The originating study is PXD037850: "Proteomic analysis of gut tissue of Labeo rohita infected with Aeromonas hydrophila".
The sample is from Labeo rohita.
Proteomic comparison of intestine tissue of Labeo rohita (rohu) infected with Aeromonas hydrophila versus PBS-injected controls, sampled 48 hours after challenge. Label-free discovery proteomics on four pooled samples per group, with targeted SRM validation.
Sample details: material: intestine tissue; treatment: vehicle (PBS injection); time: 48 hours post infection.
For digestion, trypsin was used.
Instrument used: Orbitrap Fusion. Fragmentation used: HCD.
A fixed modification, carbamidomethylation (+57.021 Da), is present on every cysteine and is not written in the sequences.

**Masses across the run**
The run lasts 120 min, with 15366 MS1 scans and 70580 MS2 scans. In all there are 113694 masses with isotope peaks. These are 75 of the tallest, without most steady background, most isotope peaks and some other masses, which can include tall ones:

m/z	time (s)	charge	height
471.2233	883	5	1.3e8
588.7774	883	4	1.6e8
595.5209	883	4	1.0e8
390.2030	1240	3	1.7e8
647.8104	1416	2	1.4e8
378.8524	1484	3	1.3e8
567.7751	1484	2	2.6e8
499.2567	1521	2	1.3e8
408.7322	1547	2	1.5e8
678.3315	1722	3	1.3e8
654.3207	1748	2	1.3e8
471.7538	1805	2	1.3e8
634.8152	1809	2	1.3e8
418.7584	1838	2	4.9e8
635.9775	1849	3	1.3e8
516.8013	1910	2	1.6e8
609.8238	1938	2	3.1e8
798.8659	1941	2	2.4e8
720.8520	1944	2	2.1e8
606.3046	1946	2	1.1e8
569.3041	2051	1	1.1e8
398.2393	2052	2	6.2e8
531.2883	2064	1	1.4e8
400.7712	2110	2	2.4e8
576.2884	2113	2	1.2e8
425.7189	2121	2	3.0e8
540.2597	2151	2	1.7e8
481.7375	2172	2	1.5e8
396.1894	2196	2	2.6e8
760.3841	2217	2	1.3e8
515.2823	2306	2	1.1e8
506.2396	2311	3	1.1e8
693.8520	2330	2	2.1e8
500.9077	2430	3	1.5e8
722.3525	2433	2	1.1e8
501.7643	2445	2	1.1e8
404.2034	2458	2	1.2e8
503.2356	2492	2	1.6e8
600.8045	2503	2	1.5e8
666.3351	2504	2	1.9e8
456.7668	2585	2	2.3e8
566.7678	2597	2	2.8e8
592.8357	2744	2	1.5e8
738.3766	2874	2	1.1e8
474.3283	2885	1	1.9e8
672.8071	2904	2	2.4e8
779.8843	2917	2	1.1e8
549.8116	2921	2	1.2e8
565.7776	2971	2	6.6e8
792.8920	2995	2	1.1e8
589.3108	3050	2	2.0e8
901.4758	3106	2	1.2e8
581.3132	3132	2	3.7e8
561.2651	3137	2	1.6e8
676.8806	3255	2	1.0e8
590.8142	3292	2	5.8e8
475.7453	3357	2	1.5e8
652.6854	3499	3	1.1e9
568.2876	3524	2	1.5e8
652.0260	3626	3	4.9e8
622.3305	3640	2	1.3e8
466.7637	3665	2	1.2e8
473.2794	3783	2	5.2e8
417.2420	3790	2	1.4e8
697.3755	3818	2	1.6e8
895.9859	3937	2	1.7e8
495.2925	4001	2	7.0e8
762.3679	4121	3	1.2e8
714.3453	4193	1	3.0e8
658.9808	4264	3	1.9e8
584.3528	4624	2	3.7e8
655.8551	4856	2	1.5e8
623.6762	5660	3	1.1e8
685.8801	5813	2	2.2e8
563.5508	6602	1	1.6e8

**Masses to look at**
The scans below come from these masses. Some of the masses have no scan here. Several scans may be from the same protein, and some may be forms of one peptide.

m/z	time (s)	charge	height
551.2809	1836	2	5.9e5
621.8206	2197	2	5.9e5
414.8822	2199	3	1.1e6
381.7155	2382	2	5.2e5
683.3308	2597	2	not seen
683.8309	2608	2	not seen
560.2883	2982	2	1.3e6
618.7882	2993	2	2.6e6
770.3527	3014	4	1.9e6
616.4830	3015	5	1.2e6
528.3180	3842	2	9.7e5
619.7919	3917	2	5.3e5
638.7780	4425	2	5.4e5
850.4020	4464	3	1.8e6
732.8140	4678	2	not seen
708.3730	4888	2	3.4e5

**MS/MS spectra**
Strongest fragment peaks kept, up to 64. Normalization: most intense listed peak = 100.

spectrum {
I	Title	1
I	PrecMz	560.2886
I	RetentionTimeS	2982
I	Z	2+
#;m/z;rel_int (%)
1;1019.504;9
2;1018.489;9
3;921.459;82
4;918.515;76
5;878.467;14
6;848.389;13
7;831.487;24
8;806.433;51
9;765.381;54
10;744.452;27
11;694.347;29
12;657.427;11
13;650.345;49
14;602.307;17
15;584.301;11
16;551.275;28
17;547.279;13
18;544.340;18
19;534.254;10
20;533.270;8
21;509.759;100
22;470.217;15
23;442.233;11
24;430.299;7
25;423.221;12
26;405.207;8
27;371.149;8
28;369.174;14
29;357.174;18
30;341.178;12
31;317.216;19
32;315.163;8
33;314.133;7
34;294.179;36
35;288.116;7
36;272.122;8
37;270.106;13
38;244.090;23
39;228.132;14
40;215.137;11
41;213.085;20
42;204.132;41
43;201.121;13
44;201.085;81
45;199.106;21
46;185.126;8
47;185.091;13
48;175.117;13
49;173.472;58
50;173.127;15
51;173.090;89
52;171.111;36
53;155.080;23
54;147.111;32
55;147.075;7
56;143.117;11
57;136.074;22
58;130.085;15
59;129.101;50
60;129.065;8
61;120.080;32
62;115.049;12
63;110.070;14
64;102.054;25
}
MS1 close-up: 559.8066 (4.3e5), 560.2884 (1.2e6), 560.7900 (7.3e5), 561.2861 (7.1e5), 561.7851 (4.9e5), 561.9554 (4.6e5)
Marked peaks:
m/z 147.111: y(1)
m/z 294.179: y(2)
m/z 423.221: y(3)
m/z 551.275: y(4)
m/z 650.345: y(5)
m/z 806.433: y(7)
m/z 921.459: y(8)
m/z 509.759: y(9) 2+
m/z 199.106: b(2)
m/z 314.133: b(3)
m/z 371.149: b(4)
m/z 470.217: b(5)
m/z 129.101: y(1)-H2O
m/z 130.085: y(1)-NH3
m/z 405.207: y(3)-H2O
m/z 533.270: y(4)-H2O
m/z 534.254: y(4)-NH3
m/z 171.111: a(2)
m/z 270.106: internal PDG
m/z 272.122: internal DGV
m/z 369.174: internal PDGV
m/z 102.054: immonium E
m/z 120.080: immonium F
Proposed peptide: TPDGVVQEFK
Conf.: 0.99
Protein: Apolipoprotein M (H4Q32_004395, A0ABQ8MYB7)
Probable second peptide in the scan: NEIAVFWDK/2 at m/z 561.28, with b(2) 244.090, b(3) 357.174, y(5) 694.347, y(6) 765.381, y(7) 878.467

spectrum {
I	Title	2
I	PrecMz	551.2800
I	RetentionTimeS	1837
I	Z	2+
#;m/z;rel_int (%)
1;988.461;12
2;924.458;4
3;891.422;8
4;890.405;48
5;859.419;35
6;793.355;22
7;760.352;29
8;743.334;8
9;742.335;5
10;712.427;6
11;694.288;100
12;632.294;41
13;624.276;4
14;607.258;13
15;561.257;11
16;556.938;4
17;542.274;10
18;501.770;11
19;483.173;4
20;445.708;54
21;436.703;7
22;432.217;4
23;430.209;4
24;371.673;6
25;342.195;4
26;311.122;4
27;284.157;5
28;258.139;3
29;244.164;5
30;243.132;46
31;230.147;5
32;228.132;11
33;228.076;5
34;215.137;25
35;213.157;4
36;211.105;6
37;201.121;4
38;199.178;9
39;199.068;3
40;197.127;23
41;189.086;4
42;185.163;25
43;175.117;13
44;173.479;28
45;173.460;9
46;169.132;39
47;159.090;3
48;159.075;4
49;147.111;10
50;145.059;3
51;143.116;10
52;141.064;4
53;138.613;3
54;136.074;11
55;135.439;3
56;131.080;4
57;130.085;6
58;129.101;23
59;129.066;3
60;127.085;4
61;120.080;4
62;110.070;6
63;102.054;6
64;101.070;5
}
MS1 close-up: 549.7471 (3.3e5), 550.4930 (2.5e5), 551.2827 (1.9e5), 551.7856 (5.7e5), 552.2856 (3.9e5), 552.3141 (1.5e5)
Marked peaks:
m/z 175.117: y(1)
m/z 432.217: y(3)
m/z 561.257: y(4)
m/z 632.294: y(5)
m/z 760.352: y(6)
m/z 859.419: y(7)
m/z 430.209: y(7) 2+
m/z 988.461: y(8)
m/z 243.132: b(2)
m/z 742.335: y(6)-H2O
m/z 371.673: y(6)-H2O 2+
m/z 215.137: a(2)
m/z 542.274: precursor-H2O 2+
m/z 101.070: immonium Q
m/z 102.054: immonium E
Proposed peptide: LEVQAEQER
Conf.: 0.99
Protein: Pinin (H4Q32_010852, A0ABQ8LU79)

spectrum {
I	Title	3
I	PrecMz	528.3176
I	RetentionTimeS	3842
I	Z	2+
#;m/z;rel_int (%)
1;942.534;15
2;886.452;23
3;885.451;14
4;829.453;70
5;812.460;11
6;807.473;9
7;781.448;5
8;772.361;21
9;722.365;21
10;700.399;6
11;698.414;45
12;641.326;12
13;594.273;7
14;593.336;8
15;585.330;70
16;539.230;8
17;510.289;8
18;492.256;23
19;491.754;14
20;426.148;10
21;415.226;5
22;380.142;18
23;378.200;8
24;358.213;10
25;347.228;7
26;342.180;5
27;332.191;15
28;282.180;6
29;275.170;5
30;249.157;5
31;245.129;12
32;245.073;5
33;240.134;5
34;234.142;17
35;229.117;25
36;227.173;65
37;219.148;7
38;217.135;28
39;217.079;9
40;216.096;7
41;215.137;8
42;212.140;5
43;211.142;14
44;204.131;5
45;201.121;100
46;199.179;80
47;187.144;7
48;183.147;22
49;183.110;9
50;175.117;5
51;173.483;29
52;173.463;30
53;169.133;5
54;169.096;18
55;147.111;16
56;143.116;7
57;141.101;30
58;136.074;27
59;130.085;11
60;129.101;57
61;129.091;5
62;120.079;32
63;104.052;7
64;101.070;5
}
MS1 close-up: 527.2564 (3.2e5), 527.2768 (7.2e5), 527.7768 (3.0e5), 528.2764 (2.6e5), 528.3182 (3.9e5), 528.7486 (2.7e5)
Marked peaks:
m/z 147.111: y(1)
m/z 204.131: y(2)
m/z 275.170: y(3)
m/z 332.191: y(4)
m/z 585.330: y(7)
m/z 698.414: y(8)
m/z 829.453: y(9)
m/z 415.226: y(9) 2+
m/z 942.534: y(10)
m/z 227.173: b(2)
m/z 358.213: b(3)
m/z 129.101: y(1)-H2O
m/z 130.085: y(1)-NH3
m/z 199.179: a(2)
m/z 104.052: immonium M
Proposed peptide: ILMIGPVGAGK
Conf.: 0.99
Protein: Interferon-induced protein 44-like (H4Q32_000404, A0ABQ8LIK3)
Probable second peptide in the scan: APLMMYISK/2 at m/z 527.28, with b(2) 169.096, y(2) 234.142, b(3) 282.180, y(3) 347.228, y(4) 510.289, y(5) 641.326, y(6) 772.361, y(7) 885.451

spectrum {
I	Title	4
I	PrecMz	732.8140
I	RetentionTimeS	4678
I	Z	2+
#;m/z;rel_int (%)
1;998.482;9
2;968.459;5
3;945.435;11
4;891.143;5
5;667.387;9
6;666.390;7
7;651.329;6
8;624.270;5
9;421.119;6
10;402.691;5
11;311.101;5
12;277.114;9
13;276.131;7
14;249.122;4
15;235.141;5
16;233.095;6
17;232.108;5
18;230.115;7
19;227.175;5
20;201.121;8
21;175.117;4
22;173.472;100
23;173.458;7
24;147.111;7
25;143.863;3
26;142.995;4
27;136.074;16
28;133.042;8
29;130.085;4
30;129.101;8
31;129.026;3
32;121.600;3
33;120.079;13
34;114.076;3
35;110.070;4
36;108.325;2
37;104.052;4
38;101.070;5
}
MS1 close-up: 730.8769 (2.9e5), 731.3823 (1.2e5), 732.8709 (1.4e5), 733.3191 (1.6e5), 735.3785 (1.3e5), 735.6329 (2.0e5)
Marked peaks:
m/z 147.111: y(1)
m/z 651.329: y(5)
m/z 945.435: y(7)
m/z 421.119: b(3)
m/z 129.101: y(1)-H2O
m/z 130.085: y(1)-NH3
m/z 233.095: a(2)
m/z 104.052: immonium M
m/z 120.079: immonium F
m/z 133.042: immonium C(cam)
m/z 136.074: immonium Y
Proposed peptide: MECVYMEDFIK
Conf.: 0.90
Protein: Apolipoprotein M (H4Q32_004395, A0ABQ8MYB7)

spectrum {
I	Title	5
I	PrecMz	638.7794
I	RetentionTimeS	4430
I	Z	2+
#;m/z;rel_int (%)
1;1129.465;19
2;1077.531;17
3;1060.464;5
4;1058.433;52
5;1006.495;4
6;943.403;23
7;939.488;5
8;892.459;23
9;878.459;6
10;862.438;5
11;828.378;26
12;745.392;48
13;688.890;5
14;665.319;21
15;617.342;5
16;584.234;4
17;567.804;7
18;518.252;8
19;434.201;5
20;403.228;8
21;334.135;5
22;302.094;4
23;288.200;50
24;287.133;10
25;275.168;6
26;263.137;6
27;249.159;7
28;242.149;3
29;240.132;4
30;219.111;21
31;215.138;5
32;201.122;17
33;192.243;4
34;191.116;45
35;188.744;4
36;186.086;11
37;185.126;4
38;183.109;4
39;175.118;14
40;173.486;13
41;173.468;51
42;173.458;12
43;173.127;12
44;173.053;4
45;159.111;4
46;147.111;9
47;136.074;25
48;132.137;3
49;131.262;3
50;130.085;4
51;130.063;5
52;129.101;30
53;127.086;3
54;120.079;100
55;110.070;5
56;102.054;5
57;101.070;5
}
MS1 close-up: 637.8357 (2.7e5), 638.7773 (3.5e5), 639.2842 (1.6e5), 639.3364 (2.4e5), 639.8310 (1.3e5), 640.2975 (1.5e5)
Marked peaks:
m/z 175.118: y(1)
m/z 288.200: y(2)
m/z 403.228: y(3)
m/z 518.252: y(4)
m/z 665.319: y(5)
m/z 828.378: y(6)
m/z 943.403: y(7)
m/z 1058.433: y(8)
m/z 1129.465: y(9)
m/z 219.111: b(2)
m/z 334.135: b(3)
m/z 191.116: a(2)
m/z 302.094: internal ADD
m/z 120.079: immonium F
m/z 136.074: immonium Y
Proposed peptide: FADDYFDDIR
Conf.: 0.99
Protein: Interferon-induced protein 44-like (H4Q32_000404, A0ABQ8LIK3)

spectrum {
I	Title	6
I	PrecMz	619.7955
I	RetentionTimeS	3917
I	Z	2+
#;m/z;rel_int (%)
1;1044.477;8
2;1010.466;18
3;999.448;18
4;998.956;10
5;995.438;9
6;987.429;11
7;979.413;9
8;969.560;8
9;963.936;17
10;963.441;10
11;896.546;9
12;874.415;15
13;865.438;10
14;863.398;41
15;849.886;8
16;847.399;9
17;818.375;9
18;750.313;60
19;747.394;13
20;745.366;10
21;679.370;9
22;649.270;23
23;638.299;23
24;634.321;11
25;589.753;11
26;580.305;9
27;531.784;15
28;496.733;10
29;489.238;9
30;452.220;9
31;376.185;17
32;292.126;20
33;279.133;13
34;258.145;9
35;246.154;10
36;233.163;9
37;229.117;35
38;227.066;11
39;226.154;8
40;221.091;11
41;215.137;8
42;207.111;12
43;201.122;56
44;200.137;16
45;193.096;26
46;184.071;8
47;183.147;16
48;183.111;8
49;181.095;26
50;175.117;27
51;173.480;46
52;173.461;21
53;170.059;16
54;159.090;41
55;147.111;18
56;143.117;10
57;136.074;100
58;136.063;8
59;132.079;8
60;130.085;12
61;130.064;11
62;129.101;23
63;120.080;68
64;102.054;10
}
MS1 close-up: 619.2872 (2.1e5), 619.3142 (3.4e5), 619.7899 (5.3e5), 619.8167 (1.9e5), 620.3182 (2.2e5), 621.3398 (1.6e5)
Marked peaks:
m/z 175.117: y(1)
m/z 489.238: y(4)
m/z 649.270: y(5)
m/z 750.313: y(6)
m/z 863.398: y(7)
m/z 1010.466: y(8)
m/z 229.117: b(2)
m/z 376.185: b(3)
m/z 496.733: y(8)-H2O 2+
m/z 201.122: a(2)
m/z 120.080: immonium F
Proposed peptide: DLFLTCAQDR
Conf.: 0.99
Protein: Echinoderm microtubule-associated-like 4 (ROHU_021900, A0A498MVJ2)

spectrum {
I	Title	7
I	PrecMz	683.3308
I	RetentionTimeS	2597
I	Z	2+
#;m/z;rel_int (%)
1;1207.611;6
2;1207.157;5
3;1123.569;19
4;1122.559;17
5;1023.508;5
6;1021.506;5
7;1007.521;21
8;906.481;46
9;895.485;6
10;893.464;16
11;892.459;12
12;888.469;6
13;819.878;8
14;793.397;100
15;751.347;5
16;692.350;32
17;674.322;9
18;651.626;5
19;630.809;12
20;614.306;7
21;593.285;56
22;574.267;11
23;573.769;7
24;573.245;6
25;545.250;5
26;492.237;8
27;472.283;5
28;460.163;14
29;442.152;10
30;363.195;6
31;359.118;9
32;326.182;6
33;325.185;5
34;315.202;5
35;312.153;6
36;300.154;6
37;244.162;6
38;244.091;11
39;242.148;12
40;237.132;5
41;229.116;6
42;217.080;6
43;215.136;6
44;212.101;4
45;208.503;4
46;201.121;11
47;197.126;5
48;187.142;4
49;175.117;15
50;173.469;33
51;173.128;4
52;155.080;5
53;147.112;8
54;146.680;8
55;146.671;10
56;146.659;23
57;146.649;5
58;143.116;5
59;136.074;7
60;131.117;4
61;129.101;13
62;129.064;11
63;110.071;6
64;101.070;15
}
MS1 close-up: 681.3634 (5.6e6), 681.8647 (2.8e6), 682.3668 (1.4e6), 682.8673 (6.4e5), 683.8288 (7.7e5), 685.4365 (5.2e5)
Marked peaks:
m/z 175.117: y(1)
m/z 363.195: y(3)
m/z 492.237: y(4)
m/z 593.285: y(5)
m/z 692.350: y(6)
m/z 793.397: y(7)
m/z 906.481: y(8)
m/z 1007.521: y(9)
m/z 1122.559: y(10)
m/z 129.064: b(2)
m/z 244.091: b(3)
m/z 359.118: b(4)
m/z 460.163: b(5)
m/z 573.245: b(6)
m/z 888.469: y(8)-H2O
m/z 442.152: b(5)-H2O
m/z 101.070: a(2)
m/z 545.250: a(6)
m/z 674.322: precursor-H2O 2+
m/z 173.128: internal TV-CO
m/z 187.142: internal TL-CO
m/z 197.126: internal TL-H2O
m/z 201.121: internal TV
m/z 215.136: internal TL
m/z 217.080: internal DT
m/z 1123.569: y(10) iso1
Proposed peptide: GADDTLTVTETSR
Conf.: 0.99
Protein: Apolipoprotein M (H4Q32_004395, A0ABQ8MYB7)

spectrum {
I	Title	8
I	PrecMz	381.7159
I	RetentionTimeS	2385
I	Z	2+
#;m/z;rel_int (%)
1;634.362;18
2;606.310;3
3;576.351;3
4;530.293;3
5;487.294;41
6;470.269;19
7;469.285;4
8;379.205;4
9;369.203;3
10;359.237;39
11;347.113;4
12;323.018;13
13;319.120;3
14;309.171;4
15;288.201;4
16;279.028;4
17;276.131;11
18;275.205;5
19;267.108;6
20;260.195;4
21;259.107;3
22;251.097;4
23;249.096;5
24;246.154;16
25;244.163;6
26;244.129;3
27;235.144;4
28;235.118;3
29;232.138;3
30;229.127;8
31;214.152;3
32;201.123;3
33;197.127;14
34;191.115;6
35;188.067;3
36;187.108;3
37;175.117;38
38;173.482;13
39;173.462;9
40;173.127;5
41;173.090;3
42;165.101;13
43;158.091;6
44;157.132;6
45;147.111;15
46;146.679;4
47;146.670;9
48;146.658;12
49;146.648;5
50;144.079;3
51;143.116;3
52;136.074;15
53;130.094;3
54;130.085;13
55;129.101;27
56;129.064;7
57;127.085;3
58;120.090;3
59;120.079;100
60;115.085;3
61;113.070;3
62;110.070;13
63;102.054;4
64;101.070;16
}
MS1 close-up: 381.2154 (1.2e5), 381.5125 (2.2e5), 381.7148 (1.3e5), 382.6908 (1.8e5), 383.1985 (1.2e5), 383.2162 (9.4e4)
Marked peaks:
m/z 175.117: y(1)
m/z 246.154: y(2)
m/z 359.237: y(3)
m/z 487.294: y(4)
m/z 634.362: y(5)
m/z 129.064: b(2)
m/z 276.131: b(3)
m/z 158.091: y(1)-NH3
m/z 229.127: y(2)-NH3
m/z 469.285: y(4)-H2O
m/z 470.269: y(4)-NH3
m/z 309.171: y(5)-NH3 2+
m/z 101.070: a(2)
m/z 120.079: immonium F
Proposed peptide: GAFQIAR
Conf.: 0.99
Protein: Echinoderm microtubule-associated-like 4 (ROHU_021900, A0A498MVJ2)

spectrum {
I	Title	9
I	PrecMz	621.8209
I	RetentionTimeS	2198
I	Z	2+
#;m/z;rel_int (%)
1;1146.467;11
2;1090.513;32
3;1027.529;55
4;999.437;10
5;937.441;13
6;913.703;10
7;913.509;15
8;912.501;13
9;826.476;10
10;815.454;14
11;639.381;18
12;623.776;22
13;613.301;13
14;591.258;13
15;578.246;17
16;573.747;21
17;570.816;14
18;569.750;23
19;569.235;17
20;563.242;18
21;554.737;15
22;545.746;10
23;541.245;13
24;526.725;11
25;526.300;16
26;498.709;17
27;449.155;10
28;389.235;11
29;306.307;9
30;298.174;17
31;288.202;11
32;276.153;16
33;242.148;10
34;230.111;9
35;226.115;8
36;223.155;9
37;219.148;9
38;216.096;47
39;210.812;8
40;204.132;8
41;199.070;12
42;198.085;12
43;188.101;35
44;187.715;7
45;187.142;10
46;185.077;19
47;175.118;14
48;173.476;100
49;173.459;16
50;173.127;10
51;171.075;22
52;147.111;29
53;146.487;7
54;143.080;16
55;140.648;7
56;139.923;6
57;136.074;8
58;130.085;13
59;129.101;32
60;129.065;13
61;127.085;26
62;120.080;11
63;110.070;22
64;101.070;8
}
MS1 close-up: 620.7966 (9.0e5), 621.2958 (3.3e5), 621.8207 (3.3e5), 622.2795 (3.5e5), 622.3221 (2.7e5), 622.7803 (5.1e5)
Marked peaks:
m/z 147.111: y(1)
m/z 276.153: y(2)
m/z 389.235: y(3)
m/z 526.300: y(4)
m/z 639.381: y(5)
m/z 912.501: y(8)
m/z 1027.529: y(9)
m/z 216.096: b(2)
m/z 129.101: y(1)-H2O
m/z 130.085: y(1)-NH3
m/z 198.085: b(2)-H2O
m/z 199.070: b(2)-NH3
m/z 188.101: a(2)
m/z 613.301: precursor-NH3 2+
m/z 110.070: immonium H
Proposed peptide: NTDSSVLHIEK
Conf.: 0.99
Protein: Apolipoprotein M (H4Q32_004395, A0ABQ8MYB7)

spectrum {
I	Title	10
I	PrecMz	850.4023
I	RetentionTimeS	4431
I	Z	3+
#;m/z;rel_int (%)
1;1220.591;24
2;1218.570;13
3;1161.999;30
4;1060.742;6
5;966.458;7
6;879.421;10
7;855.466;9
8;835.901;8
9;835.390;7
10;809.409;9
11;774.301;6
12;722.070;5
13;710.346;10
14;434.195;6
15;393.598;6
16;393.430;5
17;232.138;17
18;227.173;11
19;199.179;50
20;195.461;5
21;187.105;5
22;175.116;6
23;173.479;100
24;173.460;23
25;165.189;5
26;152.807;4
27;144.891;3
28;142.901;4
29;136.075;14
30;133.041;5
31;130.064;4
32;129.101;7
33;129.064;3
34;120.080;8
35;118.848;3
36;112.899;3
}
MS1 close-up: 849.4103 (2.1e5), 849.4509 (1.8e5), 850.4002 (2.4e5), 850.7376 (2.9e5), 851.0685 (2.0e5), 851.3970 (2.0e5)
Marked peaks:
m/z 175.116: y(1)
m/z 232.138: y(2)
m/z 434.195: y(4)
m/z 710.346: y(6)
m/z 809.409: y(7)
m/z 1220.591: y(10)
m/z 835.390: y(14) 2+
m/z 1161.999: y(20) 2+
m/z 227.173: b(2)
m/z 199.179: a(2)
m/z 133.041: immonium C(cam)
m/z 136.075: immonium Y
Proposed peptide: IIGGYECSPHSQPWQVYLSDGR
Conf.: 0.90
Protein: trypsin (H4Q32_027918, A0ABQ8LE24)

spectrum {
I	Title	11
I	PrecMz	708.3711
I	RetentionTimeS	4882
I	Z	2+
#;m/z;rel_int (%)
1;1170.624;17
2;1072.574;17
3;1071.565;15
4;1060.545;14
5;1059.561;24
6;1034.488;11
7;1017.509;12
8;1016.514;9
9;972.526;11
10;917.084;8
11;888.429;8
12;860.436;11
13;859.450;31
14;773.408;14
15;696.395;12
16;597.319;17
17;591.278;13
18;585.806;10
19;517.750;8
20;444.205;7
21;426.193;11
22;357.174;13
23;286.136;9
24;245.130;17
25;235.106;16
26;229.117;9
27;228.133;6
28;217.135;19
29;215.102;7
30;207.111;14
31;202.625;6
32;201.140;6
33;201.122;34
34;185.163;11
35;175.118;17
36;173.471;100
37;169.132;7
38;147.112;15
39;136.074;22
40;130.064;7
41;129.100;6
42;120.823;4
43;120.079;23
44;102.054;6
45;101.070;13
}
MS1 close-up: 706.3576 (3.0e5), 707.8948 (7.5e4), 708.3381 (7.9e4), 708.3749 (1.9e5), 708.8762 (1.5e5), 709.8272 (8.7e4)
Marked peaks:
m/z 147.112: y(1)
m/z 597.319: y(5)
m/z 696.395: y(6)
m/z 859.450: y(7)
m/z 972.526: y(8)
m/z 1059.561: y(9)
m/z 229.117: b(2)
m/z 357.174: b(3)
m/z 444.205: b(4)
m/z 129.100: y(1)-H2O
m/z 585.806: y(10)-NH3 2+
m/z 426.193: b(4)-H2O
m/z 888.429: b(8)-H2O
m/z 201.122: a(2)
m/z 101.070: immonium Q
m/z 136.074: immonium Y
Proposed peptide: DLQSLYVSSYIK
Conf.: 0.90
Protein: Interferon-induced protein 44-like (H4Q32_000404, A0ABQ8LIK3) (or a close relative)

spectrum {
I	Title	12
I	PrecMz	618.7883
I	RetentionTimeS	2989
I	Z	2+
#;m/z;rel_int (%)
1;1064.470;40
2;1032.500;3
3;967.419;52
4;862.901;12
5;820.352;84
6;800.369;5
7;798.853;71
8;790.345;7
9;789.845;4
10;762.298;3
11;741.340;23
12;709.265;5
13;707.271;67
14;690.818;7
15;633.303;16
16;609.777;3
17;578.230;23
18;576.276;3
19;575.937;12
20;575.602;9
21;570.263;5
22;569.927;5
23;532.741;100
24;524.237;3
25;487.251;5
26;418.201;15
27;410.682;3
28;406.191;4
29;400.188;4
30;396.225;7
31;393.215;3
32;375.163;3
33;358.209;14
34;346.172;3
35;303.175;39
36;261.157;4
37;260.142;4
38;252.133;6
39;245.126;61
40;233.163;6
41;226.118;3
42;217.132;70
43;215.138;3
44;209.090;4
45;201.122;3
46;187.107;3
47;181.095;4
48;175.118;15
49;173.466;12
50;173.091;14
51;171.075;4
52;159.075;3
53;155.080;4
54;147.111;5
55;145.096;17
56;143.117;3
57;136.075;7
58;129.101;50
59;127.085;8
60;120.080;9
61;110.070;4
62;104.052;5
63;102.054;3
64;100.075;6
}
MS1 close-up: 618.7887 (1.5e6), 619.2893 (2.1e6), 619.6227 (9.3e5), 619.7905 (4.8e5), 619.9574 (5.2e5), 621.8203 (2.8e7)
Marked peaks:
m/z 175.118: y(1)
m/z 303.175: y(2)
m/z 418.201: y(3)
m/z 820.352: y(6)
m/z 410.682: y(6) 2+
m/z 400.188: y(3)-H2O
m/z 609.777: precursor-H2O 2+
m/z 104.052: immonium M
Proposed peptide: MTIADTWDQR
Conf.: 0.45
Other contenders: LMQVWCDQR at M+1, 0.05
More than one sequence is compatible with the scan.
Protein: AP-5 complex subunit beta-1 (ROHU_006491, A0A498MUJ0), if the peptide is right

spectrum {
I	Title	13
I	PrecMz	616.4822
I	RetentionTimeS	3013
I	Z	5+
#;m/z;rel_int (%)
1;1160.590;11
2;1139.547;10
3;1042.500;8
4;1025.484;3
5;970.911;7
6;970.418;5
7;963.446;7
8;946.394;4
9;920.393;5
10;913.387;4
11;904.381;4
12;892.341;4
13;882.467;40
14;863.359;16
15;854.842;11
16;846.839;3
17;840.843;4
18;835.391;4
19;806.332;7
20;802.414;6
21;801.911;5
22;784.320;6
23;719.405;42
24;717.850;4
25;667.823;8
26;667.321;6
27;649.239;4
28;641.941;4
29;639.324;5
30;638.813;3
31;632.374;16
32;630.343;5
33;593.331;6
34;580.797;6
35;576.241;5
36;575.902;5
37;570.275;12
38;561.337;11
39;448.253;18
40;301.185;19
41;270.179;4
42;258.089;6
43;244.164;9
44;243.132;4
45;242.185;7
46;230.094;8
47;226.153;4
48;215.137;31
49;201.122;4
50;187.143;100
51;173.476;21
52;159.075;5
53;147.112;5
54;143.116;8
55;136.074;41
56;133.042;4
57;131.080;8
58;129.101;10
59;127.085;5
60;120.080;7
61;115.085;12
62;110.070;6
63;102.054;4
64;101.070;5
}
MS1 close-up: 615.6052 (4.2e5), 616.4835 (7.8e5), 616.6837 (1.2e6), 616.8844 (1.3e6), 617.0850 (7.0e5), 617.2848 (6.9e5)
Marked peaks:
m/z 147.112: y(1)
m/z 244.164: y(2)
m/z 301.185: y(3)
m/z 448.253: y(4)
m/z 561.337: y(5)
m/z 632.374: y(6)
m/z 719.405: y(7)
m/z 882.467: y(8)
m/z 1042.500: y(9)
m/z 1139.547: y(10)
m/z 570.275: y(10) 2+
m/z 215.137: b(2)
m/z 913.387: b(17) 2+
m/z 970.418: b(18) 2+
m/z 129.101: y(1)-H2O
m/z 226.153: y(2)-H2O
m/z 904.381: b(17)-H2O 2+
m/z 187.143: a(2)
m/z 131.080: internal SA-CO
m/z 159.075: internal SA
m/z 201.122: internal LS
m/z 230.094: internal PC-CO
m/z 258.089: internal PC
m/z 649.239: internal PYCNN
m/z 102.054: immonium E
m/z 110.070: immonium H
m/z 120.080: immonium F
m/z 133.042: immonium C(cam)
m/z 136.074: immonium Y
m/z 970.911: b(18) 2+ iso1
Proposed peptide: TLSAGSHAEHDGKPYCNNPCYSALFGPK
Conf.: 0.90
Protein: Cysteine-rich protein 1 (H4Q32_011258, A0ABQ8LV51)

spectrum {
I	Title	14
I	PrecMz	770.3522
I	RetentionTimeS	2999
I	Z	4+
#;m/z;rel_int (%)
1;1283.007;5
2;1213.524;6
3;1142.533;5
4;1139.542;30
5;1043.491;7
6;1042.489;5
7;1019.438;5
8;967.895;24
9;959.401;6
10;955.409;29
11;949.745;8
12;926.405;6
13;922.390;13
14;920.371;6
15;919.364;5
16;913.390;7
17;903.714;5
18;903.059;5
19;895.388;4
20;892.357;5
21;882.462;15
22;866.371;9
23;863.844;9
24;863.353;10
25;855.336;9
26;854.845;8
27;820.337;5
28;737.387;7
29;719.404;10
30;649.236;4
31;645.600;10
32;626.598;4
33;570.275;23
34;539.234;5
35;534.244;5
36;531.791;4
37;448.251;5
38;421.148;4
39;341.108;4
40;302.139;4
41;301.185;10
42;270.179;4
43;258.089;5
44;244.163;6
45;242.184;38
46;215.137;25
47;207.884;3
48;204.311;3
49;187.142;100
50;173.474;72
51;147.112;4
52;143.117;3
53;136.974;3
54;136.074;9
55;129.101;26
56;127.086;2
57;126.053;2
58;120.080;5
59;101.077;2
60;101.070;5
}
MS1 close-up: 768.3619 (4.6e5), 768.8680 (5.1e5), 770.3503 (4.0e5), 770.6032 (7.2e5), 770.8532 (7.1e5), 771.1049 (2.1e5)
The same neutral mass as scan 13, in a different charge state and at about the same time. Shared peaks include that scan's y(2), y(3), y(4), y(7), y(8), y(9), y(10) and y(10) 2+.
Marked peaks:
m/z 147.112: y(1)
m/z 244.163: y(2)
m/z 301.185: y(3)
m/z 448.251: y(4)
m/z 719.404: y(7)
m/z 882.462: y(8)
m/z 1042.489: y(9)
m/z 1139.542: y(10)
m/z 570.275: y(10) 2+
m/z 926.405: y(25) 3+
m/z 955.409: y(26) 3+
m/z 215.137: b(2)
m/z 913.390: b(17) 2+
m/z 129.101: y(1)-H2O
m/z 187.142: a(2)
m/z 258.089: internal PC
m/z 421.148: internal PYC
m/z 649.236: internal PYCNN
m/z 120.080: immonium F
m/z 136.074: immonium Y
m/z 1043.491: y(9) iso1
Proposed peptide: TLSAGSHAEHDGKPYCNNPCYSALFGPK
Conf.: 0.90
Protein: Cysteine-rich protein 1 (H4Q32_011258, A0ABQ8LV51)

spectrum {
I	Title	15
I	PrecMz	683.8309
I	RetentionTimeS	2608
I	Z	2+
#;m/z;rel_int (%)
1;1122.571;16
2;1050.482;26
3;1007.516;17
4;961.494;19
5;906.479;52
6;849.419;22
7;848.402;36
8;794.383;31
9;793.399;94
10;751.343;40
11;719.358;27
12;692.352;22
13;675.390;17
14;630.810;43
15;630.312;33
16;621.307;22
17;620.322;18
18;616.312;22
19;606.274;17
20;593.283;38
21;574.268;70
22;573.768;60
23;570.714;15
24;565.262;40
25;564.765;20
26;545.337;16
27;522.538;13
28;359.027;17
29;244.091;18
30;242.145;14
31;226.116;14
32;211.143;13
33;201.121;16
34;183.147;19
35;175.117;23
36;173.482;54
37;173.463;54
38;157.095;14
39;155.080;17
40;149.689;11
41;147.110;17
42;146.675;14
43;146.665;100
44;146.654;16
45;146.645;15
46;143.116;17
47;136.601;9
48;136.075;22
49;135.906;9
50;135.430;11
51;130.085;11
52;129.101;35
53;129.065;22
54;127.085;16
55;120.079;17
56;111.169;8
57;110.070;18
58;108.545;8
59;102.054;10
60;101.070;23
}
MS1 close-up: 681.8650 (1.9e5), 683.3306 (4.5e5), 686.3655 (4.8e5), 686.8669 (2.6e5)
Marked peaks:
m/z 175.117: y(1)
m/z 593.283: y(5)
m/z 692.352: y(6)
m/z 793.399: y(7)
m/z 906.479: y(8)
m/z 129.065: b(2)
m/z 244.091: b(3)
m/z 101.070: a(2)
m/z 102.054: immonium E
Proposed peptide: GADDTLTVTETSR at M+1
Conf.: 0.99
Protein: Apolipoprotein M (H4Q32_004395, A0ABQ8MYB7)

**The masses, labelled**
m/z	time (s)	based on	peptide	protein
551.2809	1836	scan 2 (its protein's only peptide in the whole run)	LEVQAEQER	Pinin (A0ABQ8LU79) (rests on one peptide)
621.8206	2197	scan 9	NTDSSVLHIEK	Apolipoprotein M (A0ABQ8MYB7)
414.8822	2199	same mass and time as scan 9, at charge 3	NTDSSVLHIEK	Apolipoprotein M (A0ABQ8MYB7)
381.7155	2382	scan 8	GAFQIAR	Echinoderm microtubule-associated-like 4 (A0A498MVJ2)
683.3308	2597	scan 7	GADDTLTVTETSR	Apolipoprotein M (A0ABQ8MYB7)
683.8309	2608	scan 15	GADDTLTVTETSR at M+1	Apolipoprotein M (A0ABQ8MYB7)
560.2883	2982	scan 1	TPDGVVQEFK	Apolipoprotein M (A0ABQ8MYB7)
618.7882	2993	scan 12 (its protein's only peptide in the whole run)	MTIADTWDQR (only a guess)	AP-5 complex subunit beta-1 (A0A498MUJ0), if the peptide is right (rests on one peptide)
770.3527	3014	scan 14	TLSAGSHAEHDGKPYCNNPCYSALFGPK	Cysteine-rich protein 1 (A0ABQ8LV51)
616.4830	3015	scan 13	TLSAGSHAEHDGKPYCNNPCYSALFGPK	Cysteine-rich protein 1 (A0ABQ8LV51)
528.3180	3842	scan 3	ILMIGPVGAGK	Interferon-induced protein 44-like (A0ABQ8LIK3)
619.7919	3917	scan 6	DLFLTCAQDR	Echinoderm microtubule-associated-like 4 (A0A498MVJ2)
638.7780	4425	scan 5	FADDYFDDIR	Interferon-induced protein 44-like (A0ABQ8LIK3)
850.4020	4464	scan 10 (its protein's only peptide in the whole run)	IIGGYECSPHSQPWQVYLSDGR	trypsin (A0ABQ8LE24) (rests on one peptide)
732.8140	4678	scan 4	MECVYMEDFIK	Apolipoprotein M (A0ABQ8MYB7)
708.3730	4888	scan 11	DLQSLYVSSYIK	Interferon-induced protein 44-like (A0ABQ8LIK3) (or a close relative)

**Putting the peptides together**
- Scans 1, 4, 7, 9 and 15: 4 peptides of Apolipoprotein M (H4Q32_004395, A0ABQ8MYB7). These scans cover residues 81-104, 135-144 and 147-157 of its 179 residues.
- Scans 3, 5 and 11: 3 peptides of Interferon-induced protein 44-like (H4Q32_000404, A0ABQ8LIK3). These scans cover residues 198-208, 1843-1854 and 1901-1910 of its 2391 residues. 1 of the peptides could also come from a close relative.
- Scans 6 and 8: 2 peptides of Echinoderm microtubule-associated-like 4 (ROHU_021900, A0A498MVJ2). These scans cover residues 159-165 and 267-276 of its 650 residues.